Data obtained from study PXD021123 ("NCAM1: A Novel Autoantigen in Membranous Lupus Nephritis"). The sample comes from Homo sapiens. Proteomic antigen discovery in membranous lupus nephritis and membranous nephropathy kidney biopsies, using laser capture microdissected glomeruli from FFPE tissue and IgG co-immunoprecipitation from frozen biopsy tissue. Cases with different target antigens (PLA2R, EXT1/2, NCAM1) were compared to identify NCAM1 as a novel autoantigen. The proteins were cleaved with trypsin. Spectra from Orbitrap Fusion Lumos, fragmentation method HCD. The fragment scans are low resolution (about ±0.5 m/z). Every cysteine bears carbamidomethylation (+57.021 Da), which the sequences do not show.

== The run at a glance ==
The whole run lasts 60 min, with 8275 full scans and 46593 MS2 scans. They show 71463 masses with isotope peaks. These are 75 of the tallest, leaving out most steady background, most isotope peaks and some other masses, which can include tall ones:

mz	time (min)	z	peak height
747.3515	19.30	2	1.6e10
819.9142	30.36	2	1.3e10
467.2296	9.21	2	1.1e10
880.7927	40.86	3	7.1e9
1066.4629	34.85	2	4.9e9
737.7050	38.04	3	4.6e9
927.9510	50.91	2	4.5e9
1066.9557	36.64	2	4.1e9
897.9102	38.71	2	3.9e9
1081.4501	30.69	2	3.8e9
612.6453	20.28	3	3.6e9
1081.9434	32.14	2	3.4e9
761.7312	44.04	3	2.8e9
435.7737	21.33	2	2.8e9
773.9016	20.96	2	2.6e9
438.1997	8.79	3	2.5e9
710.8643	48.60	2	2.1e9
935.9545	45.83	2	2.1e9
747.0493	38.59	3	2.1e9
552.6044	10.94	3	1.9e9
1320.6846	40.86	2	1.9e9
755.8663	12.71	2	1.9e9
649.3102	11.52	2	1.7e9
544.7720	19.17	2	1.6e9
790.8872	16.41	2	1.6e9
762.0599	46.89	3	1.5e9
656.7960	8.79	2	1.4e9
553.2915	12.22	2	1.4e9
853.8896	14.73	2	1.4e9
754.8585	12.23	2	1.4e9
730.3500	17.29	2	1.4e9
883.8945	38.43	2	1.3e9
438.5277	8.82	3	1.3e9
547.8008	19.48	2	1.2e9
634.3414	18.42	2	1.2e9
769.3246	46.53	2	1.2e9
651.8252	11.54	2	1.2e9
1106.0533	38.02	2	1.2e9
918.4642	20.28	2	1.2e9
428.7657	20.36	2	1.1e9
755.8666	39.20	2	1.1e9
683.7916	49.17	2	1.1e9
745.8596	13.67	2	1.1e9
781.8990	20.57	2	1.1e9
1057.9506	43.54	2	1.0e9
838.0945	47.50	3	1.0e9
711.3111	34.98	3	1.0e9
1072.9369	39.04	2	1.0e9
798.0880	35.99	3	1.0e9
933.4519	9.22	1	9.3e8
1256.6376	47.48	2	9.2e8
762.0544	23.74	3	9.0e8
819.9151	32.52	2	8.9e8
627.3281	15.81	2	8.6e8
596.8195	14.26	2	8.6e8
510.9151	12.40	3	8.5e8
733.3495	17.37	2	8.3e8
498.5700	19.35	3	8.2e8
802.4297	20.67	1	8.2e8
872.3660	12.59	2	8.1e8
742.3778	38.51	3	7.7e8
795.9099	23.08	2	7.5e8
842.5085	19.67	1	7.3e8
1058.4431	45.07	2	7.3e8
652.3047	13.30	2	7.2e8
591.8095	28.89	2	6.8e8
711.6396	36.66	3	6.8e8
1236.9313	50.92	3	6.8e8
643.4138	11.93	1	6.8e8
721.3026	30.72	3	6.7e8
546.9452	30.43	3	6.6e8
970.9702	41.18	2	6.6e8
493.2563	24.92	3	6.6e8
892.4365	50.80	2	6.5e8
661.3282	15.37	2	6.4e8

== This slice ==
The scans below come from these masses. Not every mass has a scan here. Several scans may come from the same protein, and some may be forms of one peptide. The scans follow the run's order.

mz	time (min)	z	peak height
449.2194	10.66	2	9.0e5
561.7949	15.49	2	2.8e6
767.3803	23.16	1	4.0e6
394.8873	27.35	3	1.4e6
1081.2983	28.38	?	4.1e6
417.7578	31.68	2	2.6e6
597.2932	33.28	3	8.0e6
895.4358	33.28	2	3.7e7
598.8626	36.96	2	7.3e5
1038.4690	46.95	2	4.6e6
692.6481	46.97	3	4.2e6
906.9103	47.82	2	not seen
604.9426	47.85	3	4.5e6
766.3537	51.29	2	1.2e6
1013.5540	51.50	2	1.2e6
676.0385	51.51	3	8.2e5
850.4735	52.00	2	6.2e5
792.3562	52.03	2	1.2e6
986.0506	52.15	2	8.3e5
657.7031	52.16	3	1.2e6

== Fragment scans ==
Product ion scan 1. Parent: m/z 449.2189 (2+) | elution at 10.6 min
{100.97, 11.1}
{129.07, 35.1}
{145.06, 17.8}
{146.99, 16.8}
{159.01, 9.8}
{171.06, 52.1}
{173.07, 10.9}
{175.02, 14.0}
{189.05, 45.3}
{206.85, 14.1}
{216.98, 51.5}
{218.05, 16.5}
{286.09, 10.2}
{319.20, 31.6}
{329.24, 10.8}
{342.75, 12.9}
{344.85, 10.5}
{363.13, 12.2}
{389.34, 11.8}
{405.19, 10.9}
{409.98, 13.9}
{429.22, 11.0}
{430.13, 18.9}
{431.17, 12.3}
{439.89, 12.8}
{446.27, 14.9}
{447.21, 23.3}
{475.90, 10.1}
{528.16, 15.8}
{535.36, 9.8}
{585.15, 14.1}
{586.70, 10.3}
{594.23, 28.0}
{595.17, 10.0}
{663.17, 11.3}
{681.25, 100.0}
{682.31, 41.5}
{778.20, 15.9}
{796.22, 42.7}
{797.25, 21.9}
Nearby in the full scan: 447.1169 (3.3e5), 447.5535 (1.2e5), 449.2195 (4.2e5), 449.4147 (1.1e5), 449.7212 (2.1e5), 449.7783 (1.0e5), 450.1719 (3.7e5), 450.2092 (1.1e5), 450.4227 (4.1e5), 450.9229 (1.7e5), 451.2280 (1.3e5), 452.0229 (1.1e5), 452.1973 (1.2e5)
Labelled peaks: 146.99 y_1 +K | 218.05 y_2 +A | 319.20 y_3 +T | 447.21 y_4 +Q | 594.23 y_5 +F | 681.25 y_6 +S | 796.22 y_7 +D | 216.98 b_2 +TD | 129.07 y_1-H2O | 430.13 y_4-NH3 | 286.09 b_3-H2O | 663.17 b_6-NH3 | 189.05 a_2 | 595.17 y_5 isotope | 682.31 y_6 isotope | 797.25 y_7 isotope
Likeliest peptide: TDSFQTAK
Conf.: 0.99
From: Cubilin (CUBN, O60494)

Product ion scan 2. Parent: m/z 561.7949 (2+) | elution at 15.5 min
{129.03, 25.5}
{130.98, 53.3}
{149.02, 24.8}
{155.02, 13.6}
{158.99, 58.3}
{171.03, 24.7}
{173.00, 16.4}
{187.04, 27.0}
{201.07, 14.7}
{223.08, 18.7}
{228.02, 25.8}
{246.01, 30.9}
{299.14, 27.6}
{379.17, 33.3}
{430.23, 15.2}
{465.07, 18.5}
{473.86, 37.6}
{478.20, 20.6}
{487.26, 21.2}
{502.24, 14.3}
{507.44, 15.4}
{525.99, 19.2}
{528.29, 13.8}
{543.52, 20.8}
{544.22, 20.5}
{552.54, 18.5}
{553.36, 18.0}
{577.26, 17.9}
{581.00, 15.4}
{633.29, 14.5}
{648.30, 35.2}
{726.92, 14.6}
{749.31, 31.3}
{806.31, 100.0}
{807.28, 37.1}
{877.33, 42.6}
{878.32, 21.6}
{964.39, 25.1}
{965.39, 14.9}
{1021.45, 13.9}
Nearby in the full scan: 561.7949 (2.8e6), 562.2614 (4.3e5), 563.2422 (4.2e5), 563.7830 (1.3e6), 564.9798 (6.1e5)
Labelled peaks: 379.17 y_3 +TMK | 478.20 y_4 +V | 577.26 y_5 +V | 648.30 y_6 +A | 749.31 y_7 +T | 806.31 y_8 +G | 877.33 y_9 +A | 964.39 y_10 +S | 1021.45 y_11 +G | 158.99 b_2 +TG | 246.01 b_3 +S | 129.03 y_1-H2O | 473.86 y_10-H2O 2+ | 228.02 b_3-H2O | 299.14 b_4-H2O | 130.98 a_2 | 552.54 precursor-H2O 2+ | 807.28 y_8 isotope | 878.32 y_9 isotope | 965.39 y_10 isotope
Likeliest peptide: TGSAGTAVVTMK
Conf.: 0.99
From: Xaa-Pro aminopeptidase 2 (XPNPEP2, O43895)

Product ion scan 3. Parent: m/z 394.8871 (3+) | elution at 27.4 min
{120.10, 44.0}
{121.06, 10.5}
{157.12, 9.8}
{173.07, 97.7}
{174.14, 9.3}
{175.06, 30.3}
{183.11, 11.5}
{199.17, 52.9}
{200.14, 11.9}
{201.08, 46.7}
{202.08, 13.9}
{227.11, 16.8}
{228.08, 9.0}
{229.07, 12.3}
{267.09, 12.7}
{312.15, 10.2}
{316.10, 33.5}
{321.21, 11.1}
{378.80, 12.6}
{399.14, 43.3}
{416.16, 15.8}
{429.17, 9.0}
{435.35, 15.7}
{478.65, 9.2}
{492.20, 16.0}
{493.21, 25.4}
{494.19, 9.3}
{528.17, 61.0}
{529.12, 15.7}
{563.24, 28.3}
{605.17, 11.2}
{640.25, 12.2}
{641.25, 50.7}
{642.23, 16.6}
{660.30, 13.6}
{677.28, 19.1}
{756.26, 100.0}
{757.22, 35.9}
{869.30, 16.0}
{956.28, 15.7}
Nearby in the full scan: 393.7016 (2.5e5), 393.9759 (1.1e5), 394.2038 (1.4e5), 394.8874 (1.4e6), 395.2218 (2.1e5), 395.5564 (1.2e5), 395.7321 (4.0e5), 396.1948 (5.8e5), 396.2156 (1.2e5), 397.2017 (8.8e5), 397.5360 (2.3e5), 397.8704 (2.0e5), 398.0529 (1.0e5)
Labelled peaks: 175.06 y_1 +R | 312.15 y_2 +H | 399.14 y_3 +S | 528.17 y_4 +E | 641.25 y_5 +I | 321.21 y_5 2+ | 756.26 y_6 +D | 378.80 y_6 2+ | 869.30 y_7 +L | 435.35 y_7 2+ | 956.28 y_8 +S | 478.65 y_8 2+ | 227.11 b_2 +IL | 199.17 a_2 | 529.12 y_4 isotope | 642.23 y_5 isotope | 757.22 y_6 isotope
Likeliest peptide: ILSLDIESHR
Conf.: 0.99
From: Cubilin (CUBN, O60494)

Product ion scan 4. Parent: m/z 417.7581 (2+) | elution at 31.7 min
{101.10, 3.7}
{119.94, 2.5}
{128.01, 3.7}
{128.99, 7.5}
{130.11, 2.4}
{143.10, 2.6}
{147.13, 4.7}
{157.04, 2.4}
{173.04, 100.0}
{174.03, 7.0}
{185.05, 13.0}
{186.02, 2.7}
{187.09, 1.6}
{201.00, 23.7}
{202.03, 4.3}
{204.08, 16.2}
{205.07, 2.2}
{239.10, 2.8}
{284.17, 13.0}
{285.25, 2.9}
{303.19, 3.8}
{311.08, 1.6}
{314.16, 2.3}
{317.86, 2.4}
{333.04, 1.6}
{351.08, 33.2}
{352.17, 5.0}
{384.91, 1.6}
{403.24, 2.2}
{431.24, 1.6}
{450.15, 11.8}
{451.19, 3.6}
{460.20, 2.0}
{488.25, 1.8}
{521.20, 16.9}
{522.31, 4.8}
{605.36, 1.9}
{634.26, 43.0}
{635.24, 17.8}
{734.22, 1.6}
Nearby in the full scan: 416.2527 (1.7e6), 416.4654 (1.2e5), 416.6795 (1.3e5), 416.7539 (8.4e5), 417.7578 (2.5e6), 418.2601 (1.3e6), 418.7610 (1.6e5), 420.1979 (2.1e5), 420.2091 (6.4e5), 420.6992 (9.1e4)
Labelled peaks: 147.13 y_1 +K | 204.08 y_2 +G | 351.08 y_3 +F | 450.15 y_4 +V | 521.20 y_5 +A | 634.26 y_6 +L | 201.00 b_2 +TV | 314.16 b_3 +L | 128.99 y_1-H2O | 333.04 y_3-H2O | 173.04 a_2 | 119.94 F immonium | 352.17 y_3 isotope | 451.19 y_4 isotope | 522.31 y_5 isotope | 635.24 y_6 isotope
Likeliest peptide: TVLAVFGK
Conf.: 0.99
From: Organic anion transporter 3 (SLC22A8, Q8TCC7)

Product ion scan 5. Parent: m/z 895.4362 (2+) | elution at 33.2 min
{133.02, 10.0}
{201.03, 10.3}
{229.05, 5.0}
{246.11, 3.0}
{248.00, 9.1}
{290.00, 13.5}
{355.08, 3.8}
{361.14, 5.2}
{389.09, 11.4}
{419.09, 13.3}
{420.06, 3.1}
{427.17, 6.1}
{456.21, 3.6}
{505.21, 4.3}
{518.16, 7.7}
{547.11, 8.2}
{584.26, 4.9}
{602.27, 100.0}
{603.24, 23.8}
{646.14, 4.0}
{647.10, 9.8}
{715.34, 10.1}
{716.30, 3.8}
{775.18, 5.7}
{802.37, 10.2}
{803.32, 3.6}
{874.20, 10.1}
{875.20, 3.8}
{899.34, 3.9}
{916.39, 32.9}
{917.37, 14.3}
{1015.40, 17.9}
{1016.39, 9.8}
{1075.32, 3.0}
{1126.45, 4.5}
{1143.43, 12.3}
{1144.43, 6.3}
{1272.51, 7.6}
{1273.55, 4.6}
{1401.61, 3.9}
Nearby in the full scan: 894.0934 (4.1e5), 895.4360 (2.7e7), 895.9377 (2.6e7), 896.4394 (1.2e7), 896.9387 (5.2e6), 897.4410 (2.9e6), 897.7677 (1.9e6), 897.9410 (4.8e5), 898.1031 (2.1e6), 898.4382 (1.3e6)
Labelled peaks: 248.00 y_2 +TK | 505.21 y_5 +GSI | 602.27 y_6 +P | 715.34 y_7 +L | 802.37 y_8 +S | 916.39 y_9 +N | 1015.40 y_10 +V | 1143.43 y_11 +Q | 1272.51 y_12 +E | 1401.61 y_13 +E | 229.05 b_2 +DI | 389.09 b_3 +C | 518.16 b_4 +E | 647.10 b_5 +E | 775.18 b_6 +Q | 874.20 b_7 +V | 1075.32 b_9 +NS | 584.26 y_6-H2O | 899.34 y_9-NH3 | 1126.45 y_11-NH3 | 201.03 a_2 | 603.24 y_6 isotope | 716.30 y_7 isotope | 803.32 y_8 isotope | 875.20 b_7 isotope | 917.37 y_9 isotope | 1016.39 y_10 isotope | 1144.43 y_11 isotope | 1273.55 y_12 isotope
Likeliest peptide: DICEEQVNSLPGSITK
Conf.: 0.99
From: Complement C3 (C3, P01024)

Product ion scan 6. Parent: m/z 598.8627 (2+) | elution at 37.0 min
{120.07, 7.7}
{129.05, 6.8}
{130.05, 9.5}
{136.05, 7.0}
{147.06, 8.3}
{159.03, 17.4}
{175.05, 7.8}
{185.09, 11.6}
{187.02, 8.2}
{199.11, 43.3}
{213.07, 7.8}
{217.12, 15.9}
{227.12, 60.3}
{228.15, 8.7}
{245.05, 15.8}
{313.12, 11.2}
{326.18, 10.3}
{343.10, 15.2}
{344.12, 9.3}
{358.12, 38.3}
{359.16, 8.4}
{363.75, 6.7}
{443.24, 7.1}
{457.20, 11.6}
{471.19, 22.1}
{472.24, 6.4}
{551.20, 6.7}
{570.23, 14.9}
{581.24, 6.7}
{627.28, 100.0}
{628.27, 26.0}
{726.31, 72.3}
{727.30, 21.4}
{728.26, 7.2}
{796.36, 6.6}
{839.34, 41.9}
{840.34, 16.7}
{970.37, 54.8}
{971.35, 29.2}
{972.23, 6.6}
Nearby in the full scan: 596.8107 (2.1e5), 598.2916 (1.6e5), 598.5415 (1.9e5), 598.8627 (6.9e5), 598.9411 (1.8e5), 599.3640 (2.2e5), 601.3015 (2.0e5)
Labelled peaks: 175.05 y_1 +R | 343.10 y_3 +PA | 627.28 y_6 +GVQ | 726.31 y_7 +V | 363.75 y_7 2+ | 839.34 y_8 +L | 970.37 y_9 +M | 227.12 b_2 +IL | 358.12 b_3 +M | 199.11 a_2 | 443.24 a_4 | 471.19 y_4 or b_4 | 570.23 y_5 or b_5 | 359.16 b_3 isotope | 628.27 y_6 isotope | 727.30 y_7 isotope | 840.34 y_8 isotope | 971.35 y_9 isotope
Likeliest peptide: ILMLVGVQPAR
Conf.: 0.99
From: Na(+)/dicarboxylate cotransporter 3 (SLC13A3, Q8WWT9)

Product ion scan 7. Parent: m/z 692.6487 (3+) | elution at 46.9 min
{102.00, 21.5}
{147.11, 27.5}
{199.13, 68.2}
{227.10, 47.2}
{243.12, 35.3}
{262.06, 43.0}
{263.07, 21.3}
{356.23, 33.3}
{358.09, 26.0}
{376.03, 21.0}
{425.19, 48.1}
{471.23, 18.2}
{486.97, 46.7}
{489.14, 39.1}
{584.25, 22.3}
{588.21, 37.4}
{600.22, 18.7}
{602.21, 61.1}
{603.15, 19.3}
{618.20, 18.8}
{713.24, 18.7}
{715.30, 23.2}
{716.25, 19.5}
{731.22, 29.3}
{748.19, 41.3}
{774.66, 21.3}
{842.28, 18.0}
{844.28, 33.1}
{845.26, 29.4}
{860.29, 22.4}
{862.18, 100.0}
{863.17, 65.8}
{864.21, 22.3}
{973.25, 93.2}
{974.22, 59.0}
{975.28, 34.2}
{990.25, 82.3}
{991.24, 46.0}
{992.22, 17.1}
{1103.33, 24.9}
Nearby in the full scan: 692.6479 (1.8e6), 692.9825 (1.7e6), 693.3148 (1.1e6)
Labelled peaks: 147.11 y_1 +K | 262.06 y_2 +D | 425.19 y_3 +Y | 588.21 y_4 +Y | 748.19 y_5 +C | 862.18 y_6 +N | 990.25 y_7 +Q | 1103.33 y_8 +I | 227.10 b_2 +IL | 356.23 b_3 +E | 602.21 b_5 +MD | 715.30 b_6 +I | 358.09 b_6 2+ | 844.28 b_7 +E | 731.22 y_5-NH3 | 584.25 b_5-H2O | 199.13 a_2 | 486.97 b_8 2+ or b_4 | 603.15 b_5 isotope | 863.17 y_6 isotope | 991.24 y_7 isotope
Likeliest peptide: ILEMDIEEIQNCYYDK
Conf.: 0.99
From: Cubilin (CUBN, O60494)

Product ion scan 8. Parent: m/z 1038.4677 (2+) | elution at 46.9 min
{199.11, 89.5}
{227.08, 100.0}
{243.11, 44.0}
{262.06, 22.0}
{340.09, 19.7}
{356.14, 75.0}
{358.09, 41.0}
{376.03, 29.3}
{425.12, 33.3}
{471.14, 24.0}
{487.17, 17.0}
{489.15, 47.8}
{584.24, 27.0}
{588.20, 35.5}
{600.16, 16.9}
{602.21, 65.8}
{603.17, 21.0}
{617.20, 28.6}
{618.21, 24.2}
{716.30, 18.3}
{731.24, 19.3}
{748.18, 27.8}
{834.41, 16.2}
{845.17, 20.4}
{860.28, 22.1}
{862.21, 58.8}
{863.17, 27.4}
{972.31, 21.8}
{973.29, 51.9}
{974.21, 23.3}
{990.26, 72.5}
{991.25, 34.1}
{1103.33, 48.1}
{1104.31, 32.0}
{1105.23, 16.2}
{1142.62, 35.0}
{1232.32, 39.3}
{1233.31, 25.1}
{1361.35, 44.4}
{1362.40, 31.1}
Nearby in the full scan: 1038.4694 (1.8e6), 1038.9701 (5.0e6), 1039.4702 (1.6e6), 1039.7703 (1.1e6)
Same neutral mass as scan 7, at another charge and at about the same time. Recurring here: scan 7's b_5, y_2, y_3, y_4, y_5, y_6, y_7 and y_8.
Labelled peaks: 262.06 y_2 +DK | 425.12 y_3 +Y | 588.20 y_4 +Y | 748.18 y_5 +C | 862.21 y_6 +N | 990.26 y_7 +Q | 1103.33 y_8 +I | 1232.32 y_9 +E | 617.20 y_9 2+ | 1361.35 y_10 +E | 227.08 b_2 +IL | 356.14 b_3 +E | 487.17 b_4 +M | 602.21 b_5 +D | 973.29 b_8 +IEE | 731.24 y_5-NH3 | 845.17 y_6-NH3 | 972.31 y_7-H2O | 584.24 b_5-H2O | 199.11 a_2 | 603.17 b_5 isotope | 863.17 y_6 isotope | 974.21 b_8 isotope | 991.25 y_7 isotope | 1104.31 y_8 isotope | 1233.31 y_9 isotope | 1362.40 y_10 isotope
Likeliest peptide: ILEMDIEEIQNCYYDK
Conf.: 0.99
From: Cubilin (CUBN, O60494)

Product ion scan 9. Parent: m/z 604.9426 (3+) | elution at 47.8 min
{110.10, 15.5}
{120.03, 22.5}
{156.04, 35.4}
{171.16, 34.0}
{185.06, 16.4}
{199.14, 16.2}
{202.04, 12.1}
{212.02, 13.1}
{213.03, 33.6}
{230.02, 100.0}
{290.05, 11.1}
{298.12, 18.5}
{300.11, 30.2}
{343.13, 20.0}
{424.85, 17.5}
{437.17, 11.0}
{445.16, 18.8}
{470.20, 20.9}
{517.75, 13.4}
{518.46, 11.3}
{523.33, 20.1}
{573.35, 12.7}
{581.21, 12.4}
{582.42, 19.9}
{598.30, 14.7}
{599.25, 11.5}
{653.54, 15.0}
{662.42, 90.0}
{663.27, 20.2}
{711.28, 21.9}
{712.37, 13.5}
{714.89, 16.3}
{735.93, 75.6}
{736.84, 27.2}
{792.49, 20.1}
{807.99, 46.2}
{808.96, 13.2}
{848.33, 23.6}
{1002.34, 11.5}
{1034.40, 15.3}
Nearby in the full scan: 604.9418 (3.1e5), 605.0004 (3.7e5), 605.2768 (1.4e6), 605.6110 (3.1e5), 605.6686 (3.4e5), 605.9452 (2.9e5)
Labelled peaks: 156.04 y_1 +H | 213.03 y_2 +G | 300.11 y_3 +S | 470.20 y_5 +GL | 598.30 y_6 +Q | 711.28 y_7 +L | 848.33 y_8 +H | 424.85 y_8 2+ | 1034.40 y_9 +W | 517.75 y_9 2+ | 582.42 y_10 2+ +E | 662.42 y_11 2+ +C | 735.93 y_12 2+ +F | 792.49 y_13 2+ +L | 230.02 b_2 +DN | 343.13 b_3 +L | 581.21 y_6-NH3 | 573.35 y_10-H2O 2+ | 212.02 b_2-H2O | 202.04 a_2 | 110.10 H immonium | 120.03 F immonium
Likeliest peptide: DNLFCEWHLQGLSGH
Conf.: 0.99
From: Cubilin (CUBN, O60494)

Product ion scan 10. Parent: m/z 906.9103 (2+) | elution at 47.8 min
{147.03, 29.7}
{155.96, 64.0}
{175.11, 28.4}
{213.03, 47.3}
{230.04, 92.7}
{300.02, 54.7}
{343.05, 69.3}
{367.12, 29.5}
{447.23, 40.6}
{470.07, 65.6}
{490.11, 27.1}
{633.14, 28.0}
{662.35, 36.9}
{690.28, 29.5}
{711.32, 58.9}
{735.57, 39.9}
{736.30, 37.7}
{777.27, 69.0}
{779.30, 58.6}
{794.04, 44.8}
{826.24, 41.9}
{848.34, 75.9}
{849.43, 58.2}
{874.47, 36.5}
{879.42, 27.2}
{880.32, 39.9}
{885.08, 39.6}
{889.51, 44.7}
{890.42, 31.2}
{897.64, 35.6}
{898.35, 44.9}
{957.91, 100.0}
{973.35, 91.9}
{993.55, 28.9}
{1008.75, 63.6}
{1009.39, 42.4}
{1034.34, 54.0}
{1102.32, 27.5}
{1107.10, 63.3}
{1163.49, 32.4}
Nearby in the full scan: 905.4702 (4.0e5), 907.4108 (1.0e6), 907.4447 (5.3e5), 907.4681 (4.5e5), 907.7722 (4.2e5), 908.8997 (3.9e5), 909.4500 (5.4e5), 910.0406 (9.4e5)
Same neutral mass as scan 9, in a different charge state and at about the same time. Recurring here: scan 9's y_1, y_2, y_3, y_5, y_7, y_8, y_9 and y_11 2+.
Labelled peaks: 155.96 y_1 +H | 213.03 y_2 +G | 300.02 y_3 +S | 470.07 y_5 +GL | 711.32 y_7 +LQ | 848.34 y_8 +H | 1034.34 y_9 +W | 1163.49 y_10 +E | 662.35 y_11 2+ +C | 230.04 b_2 +DN | 343.05 b_3 +L | 490.11 b_4 +F | 779.30 b_6 +CE | 1102.32 b_8 +WH | 633.14 b_5-NH3 | 897.64 precursor-H2O 2+
Likeliest peptide: DNLFCEWHLQGLSGH
Conf.: 0.99
From: Cubilin (CUBN, O60494)

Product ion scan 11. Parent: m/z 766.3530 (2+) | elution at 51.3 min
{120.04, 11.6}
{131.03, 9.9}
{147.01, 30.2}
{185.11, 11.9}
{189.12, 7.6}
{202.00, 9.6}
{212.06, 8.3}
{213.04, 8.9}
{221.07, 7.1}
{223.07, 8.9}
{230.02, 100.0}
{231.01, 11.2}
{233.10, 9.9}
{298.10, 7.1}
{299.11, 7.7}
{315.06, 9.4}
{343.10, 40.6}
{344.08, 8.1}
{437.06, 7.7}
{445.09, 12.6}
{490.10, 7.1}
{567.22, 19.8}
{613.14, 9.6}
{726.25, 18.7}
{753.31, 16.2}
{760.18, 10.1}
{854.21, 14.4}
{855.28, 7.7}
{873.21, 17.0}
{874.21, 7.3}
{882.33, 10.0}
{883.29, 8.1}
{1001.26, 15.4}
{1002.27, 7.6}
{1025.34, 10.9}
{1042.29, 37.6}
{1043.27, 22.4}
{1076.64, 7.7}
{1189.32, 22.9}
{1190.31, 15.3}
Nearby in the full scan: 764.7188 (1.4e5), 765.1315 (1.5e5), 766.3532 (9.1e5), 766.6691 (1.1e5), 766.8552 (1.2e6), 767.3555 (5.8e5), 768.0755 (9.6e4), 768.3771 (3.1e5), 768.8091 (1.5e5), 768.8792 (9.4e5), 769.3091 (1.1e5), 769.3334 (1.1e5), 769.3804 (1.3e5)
Relative to scan 9, the neutral mass is about 281.11 Da lighter. Recurring here: that scan's b_2 and b_3. Shifted by that mass: that scan's y_5 to 189.12 (y_2 here), y_8 to 567.22 (y_5 here), y_9 to 753.31 (y_6 here).
Labelled peaks: 189.12 y_2 +GL | 567.22 y_5 +HLQ | 753.31 y_6 +W | 882.33 y_7 +E | 1042.29 y_8 +C | 1189.32 y_9 +F | 230.02 b_2 +DN | 343.10 b_3 +L | 490.10 b_4 +F | 299.11 y_3-H2O | 1025.34 y_8-NH3 | 212.06 b_2-H2O | 213.04 b_2-NH3 | 202.00 a_2 | 315.06 a_3 | 120.04 F immonium | 1043.27 y_8 isotope | 1190.31 y_9 isotope
Likeliest peptide: DNLFCEWHLQGL
Conf.: 0.99
From: Cubilin (CUBN, O60494)

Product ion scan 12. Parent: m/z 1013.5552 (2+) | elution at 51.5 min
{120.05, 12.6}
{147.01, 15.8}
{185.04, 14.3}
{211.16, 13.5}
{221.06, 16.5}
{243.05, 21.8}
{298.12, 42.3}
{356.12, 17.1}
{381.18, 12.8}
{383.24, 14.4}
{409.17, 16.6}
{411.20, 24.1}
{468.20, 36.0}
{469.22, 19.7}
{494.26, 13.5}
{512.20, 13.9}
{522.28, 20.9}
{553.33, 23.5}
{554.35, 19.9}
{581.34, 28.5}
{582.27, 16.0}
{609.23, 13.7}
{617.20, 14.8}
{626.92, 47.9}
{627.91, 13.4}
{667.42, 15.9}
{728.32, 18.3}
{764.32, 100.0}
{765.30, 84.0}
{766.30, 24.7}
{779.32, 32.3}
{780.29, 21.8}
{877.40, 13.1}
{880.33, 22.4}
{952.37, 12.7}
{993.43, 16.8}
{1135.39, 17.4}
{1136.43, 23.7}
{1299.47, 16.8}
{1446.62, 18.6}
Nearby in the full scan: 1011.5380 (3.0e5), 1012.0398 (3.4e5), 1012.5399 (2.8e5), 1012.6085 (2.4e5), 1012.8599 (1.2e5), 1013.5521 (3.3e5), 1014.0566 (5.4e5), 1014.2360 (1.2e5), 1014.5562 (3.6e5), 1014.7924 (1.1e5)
Labelled peaks: 243.05 y_2 +SH | 356.12 y_3 +I | 469.22 y_4 +I | 667.42 y_6 +PT | 764.32 y_7 +P | 877.40 y_8 +L | 185.04 b_2 +SP | 298.12 b_3 +L | 411.20 b_4 +L | 468.20 b_5 +G | 581.34 b_6 +I | 728.32 b_7 +F | 383.24 a_4 | 553.33 a_6 | 120.05 F immonium
Likeliest peptide: SPLLGIFYGSNLPPTIISH
Conf.: 0.99
From: Cubilin (CUBN, O60494)

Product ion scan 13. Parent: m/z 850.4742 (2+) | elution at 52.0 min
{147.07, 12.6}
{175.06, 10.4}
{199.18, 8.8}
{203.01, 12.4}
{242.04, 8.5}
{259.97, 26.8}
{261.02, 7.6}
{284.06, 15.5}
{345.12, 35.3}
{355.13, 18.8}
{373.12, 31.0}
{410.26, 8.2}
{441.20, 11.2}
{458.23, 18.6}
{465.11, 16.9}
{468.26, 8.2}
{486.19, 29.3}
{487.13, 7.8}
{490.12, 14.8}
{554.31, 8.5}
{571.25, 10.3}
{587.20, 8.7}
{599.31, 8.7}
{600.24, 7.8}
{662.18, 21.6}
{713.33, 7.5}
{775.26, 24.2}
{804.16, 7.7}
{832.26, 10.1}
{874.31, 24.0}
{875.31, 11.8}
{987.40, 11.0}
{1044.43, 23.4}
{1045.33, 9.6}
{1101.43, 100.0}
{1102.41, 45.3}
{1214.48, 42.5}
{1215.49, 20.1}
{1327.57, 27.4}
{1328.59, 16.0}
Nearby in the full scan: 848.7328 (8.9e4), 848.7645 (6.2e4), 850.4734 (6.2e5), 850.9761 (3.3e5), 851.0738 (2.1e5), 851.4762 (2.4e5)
Labelled peaks: 490.12 y_4 | 662.18 y_6 +GD | 775.26 y_7 +L | 874.31 y_8 +V | 987.40 y_9 +L | 1044.43 y_10 +G | 1101.43 y_11 +G | 1214.48 y_12 +I | 1327.57 y_13 +L | 203.01 b_2 +MA | 259.97 b_3 +G | 373.12 b_4 +I | 486.19 b_5 +L | 599.31 b_6 +I | 713.33 b_8 +GG | 587.20 y_5-H2O | 242.04 b_3-H2O | 355.13 b_4-H2O | 468.26 b_5-H2O | 345.12 a_4 | 458.23 a_5 | 571.25 a_6 | 175.06 y_1 or a_2 | 487.13 b_5 isotope | 875.31 y_8 isotope | 1045.33 y_10 isotope | 1102.41 y_11 isotope | 1215.49 y_12 isotope | 1328.59 y_13 isotope
Likeliest peptide: MAGILIGGLVLGDLSDR
Conf.: 0.99
From: Organic anion transporter 3 (SLC22A8, Q8TCC7)

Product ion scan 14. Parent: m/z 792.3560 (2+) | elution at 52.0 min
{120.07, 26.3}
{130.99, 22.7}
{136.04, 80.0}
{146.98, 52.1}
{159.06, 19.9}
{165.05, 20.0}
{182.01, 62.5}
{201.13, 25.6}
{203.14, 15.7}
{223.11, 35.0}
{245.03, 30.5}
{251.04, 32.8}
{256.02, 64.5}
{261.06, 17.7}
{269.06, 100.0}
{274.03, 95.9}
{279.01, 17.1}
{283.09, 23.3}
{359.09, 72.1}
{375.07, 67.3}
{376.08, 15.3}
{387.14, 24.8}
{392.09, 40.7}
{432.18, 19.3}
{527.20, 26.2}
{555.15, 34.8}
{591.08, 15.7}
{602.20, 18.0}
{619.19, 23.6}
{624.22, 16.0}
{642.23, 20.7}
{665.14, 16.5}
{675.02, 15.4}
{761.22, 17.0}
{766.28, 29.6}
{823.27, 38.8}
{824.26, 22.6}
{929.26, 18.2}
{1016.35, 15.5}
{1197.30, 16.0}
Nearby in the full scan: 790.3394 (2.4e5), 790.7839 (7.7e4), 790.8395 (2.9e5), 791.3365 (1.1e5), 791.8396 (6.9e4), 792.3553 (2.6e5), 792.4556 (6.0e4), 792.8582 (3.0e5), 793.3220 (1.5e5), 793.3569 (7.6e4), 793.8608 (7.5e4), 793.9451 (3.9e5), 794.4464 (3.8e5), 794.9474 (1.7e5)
Labelled peaks: 182.01 y_1 +Y | 269.06 y_2 +S | 432.18 y_3 +Y | 823.27 y_6 +PFF | 159.06 b_2 +AS | 274.03 b_3 +D | 387.14 b_4 +I | 761.22 b_7 +PYN | 251.04 y_2-H2O | 256.02 b_3-H2O | 130.99 a_2 | 359.09 a_4 | 120.07 F immonium | 136.04 Y immonium | 824.26 y_6 isotope
Likeliest peptide: ASDIPYNPFFYSY
Conf.: 0.99
From: Xaa-Pro aminopeptidase 2 (XPNPEP2, O43895)

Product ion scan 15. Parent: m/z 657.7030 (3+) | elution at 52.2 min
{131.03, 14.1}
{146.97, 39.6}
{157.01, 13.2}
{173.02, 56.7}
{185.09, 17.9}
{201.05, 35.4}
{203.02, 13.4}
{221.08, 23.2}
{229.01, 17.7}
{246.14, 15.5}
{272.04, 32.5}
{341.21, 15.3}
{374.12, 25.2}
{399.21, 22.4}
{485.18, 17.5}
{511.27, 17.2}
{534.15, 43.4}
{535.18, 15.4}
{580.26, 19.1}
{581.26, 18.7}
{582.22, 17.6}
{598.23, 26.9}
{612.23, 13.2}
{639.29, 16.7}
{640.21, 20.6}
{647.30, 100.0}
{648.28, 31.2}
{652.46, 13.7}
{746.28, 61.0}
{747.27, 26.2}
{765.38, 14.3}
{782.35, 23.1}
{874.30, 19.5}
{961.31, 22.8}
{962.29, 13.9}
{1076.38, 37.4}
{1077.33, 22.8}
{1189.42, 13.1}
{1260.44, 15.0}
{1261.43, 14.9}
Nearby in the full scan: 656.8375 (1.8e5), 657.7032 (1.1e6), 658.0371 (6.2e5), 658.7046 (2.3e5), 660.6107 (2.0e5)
Labelled peaks: 146.97 y_1 +K | 246.14 y_2 +V | 374.12 y_4 +GA | 534.15 y_5 +C | 647.30 y_6 +L | 746.28 y_7 +V | 874.30 y_8 +Q | 961.31 y_9 +S | 1076.38 y_10 +D | 1189.42 y_11 +I | 1260.44 y_12 +A | 201.05 b_2 +SL | 272.04 b_3 +A | 485.18 b_5 +VN | 598.23 b_6 +L | 782.35 b_8 +IA | 229.01 y_2-NH3 | 580.26 b_6-H2O | 765.38 b_8-NH3 | 173.02 a_2 | 535.18 y_5 isotope | 648.28 y_6 isotope | 747.27 y_7 isotope | 962.29 y_9 isotope | 1077.33 y_10 isotope | 1261.43 y_12 isotope
Likeliest peptide: SLAVNLIAIDSQVLCGAVK
Conf.: 0.99
From: Complement C3 (C3, P01024)

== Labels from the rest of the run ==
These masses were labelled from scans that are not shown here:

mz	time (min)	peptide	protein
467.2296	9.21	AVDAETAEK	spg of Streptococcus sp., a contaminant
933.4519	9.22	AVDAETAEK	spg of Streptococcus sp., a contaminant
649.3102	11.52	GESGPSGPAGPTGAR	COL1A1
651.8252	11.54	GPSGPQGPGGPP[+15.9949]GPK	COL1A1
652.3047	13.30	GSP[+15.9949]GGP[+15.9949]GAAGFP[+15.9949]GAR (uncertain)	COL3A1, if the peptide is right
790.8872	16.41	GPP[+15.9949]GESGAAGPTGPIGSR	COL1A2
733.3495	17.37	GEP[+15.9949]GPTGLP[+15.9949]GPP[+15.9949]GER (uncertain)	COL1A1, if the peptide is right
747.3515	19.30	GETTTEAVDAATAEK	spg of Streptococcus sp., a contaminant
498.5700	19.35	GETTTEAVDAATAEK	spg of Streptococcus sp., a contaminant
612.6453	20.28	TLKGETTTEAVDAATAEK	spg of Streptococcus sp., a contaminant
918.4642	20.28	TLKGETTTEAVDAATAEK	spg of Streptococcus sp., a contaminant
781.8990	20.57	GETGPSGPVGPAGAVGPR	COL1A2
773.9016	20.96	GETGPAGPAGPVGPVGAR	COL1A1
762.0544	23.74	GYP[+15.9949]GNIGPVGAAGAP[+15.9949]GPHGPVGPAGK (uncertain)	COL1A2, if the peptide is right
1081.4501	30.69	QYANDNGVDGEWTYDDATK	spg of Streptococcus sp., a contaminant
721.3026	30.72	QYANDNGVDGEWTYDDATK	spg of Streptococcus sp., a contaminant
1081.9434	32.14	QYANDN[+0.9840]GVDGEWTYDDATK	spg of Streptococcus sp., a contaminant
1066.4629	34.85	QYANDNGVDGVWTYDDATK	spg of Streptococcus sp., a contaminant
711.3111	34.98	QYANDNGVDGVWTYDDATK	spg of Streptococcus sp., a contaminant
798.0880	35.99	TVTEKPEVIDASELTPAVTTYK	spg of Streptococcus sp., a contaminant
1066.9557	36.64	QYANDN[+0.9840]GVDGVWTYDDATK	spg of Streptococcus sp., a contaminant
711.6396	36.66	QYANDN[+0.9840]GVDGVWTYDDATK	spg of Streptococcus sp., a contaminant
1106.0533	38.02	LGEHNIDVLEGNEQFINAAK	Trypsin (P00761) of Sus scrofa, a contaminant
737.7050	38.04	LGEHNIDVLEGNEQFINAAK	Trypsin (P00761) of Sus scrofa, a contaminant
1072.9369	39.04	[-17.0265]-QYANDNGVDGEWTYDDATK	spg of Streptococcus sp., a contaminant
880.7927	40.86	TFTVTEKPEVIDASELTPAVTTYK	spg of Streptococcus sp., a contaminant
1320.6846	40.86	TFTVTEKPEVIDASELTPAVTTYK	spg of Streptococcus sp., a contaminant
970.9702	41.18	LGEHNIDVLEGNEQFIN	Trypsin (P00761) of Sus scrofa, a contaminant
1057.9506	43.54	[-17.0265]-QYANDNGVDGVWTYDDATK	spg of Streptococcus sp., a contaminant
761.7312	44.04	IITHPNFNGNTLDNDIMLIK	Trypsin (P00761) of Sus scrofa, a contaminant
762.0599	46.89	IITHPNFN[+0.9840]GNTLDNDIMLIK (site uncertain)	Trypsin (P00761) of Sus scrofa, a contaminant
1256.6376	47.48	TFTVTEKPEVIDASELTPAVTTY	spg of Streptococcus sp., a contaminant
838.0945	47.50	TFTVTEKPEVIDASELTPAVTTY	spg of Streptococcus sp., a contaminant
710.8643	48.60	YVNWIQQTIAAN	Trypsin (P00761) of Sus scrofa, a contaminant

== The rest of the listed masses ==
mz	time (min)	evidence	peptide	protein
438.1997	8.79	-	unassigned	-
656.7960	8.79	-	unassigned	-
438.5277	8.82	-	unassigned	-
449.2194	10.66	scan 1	TDSFQTAK	CUBN
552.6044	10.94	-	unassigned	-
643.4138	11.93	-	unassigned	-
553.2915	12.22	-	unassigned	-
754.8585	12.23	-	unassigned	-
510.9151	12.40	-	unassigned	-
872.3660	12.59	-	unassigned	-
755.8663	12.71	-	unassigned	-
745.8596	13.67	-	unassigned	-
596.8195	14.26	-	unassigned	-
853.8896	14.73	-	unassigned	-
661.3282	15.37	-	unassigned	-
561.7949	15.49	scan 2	TGSAGTAVVTMK	XPNPEP2
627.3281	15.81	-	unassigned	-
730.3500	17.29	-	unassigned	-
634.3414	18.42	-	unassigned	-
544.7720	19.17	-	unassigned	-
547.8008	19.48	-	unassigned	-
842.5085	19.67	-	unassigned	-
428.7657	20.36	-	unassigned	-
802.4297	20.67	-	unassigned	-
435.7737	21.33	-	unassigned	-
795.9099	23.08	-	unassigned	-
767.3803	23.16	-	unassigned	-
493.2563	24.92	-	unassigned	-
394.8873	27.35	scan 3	ILSLDIESHR	CUBN
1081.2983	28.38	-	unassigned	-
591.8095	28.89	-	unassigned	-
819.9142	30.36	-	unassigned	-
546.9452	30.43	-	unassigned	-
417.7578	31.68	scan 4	TVLAVFGK	SLC22A8
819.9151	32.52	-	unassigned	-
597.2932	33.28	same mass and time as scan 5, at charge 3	DICEEQVNSLPGSITK	C3
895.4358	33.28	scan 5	DICEEQVNSLPGSITK	C3
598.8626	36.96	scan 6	ILMLVGVQPAR	SLC13A3
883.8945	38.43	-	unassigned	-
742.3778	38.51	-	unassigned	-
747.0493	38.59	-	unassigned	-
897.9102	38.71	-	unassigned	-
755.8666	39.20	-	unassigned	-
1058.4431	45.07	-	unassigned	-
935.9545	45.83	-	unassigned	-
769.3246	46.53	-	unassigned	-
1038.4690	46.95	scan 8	ILEMDIEEIQNCYYDK	CUBN
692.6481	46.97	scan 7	ILEMDIEEIQNCYYDK	CUBN
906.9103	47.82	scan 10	DNLFCEWHLQGLSGH	CUBN
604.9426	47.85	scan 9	DNLFCEWHLQGLSGH	CUBN
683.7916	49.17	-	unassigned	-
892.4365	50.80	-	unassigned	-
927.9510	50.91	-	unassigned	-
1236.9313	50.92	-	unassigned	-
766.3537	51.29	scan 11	DNLFCEWHLQGL	CUBN
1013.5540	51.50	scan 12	SPLLGIFYGSNLPPTIISH	CUBN
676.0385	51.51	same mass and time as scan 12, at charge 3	SPLLGIFYGSNLPPTIISH	CUBN
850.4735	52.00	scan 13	MAGILIGGLVLGDLSDR	SLC22A8
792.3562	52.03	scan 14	ASDIPYNPFFYSY	XPNPEP2
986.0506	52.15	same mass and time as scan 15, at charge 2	SLAVNLIAIDSQVLCGAVK	C3
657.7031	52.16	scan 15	SLAVNLIAIDSQVLCGAVK	C3

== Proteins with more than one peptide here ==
- Scans 1, 3, 7, 8, 9, 10, 11 and 12: 6 peptides of Cubilin (CUBN, O60494). These scans cover residues 1117-1135, 1894-1909, 2021-2030, 2359-2373 and 3134-3141 of its 3623 residues.
- Scans 2 and 14: 2 peptides of Xaa-Pro aminopeptidase 2 (XPNPEP2, O43895). These scans cover residues 96-107 and 253-265 of its 674 residues.
- Scans 4 and 13: 2 peptides of Organic anion transporter 3 (SLC22A8, Q8TCC7). These scans cover residues 130-146 and 412-419 of its 542 residues.
- Scans 5 and 15: 2 peptides of Complement C3 (C3, P01024). These scans cover residues 1087-1105 and 1156-1171 of its 1663 residues.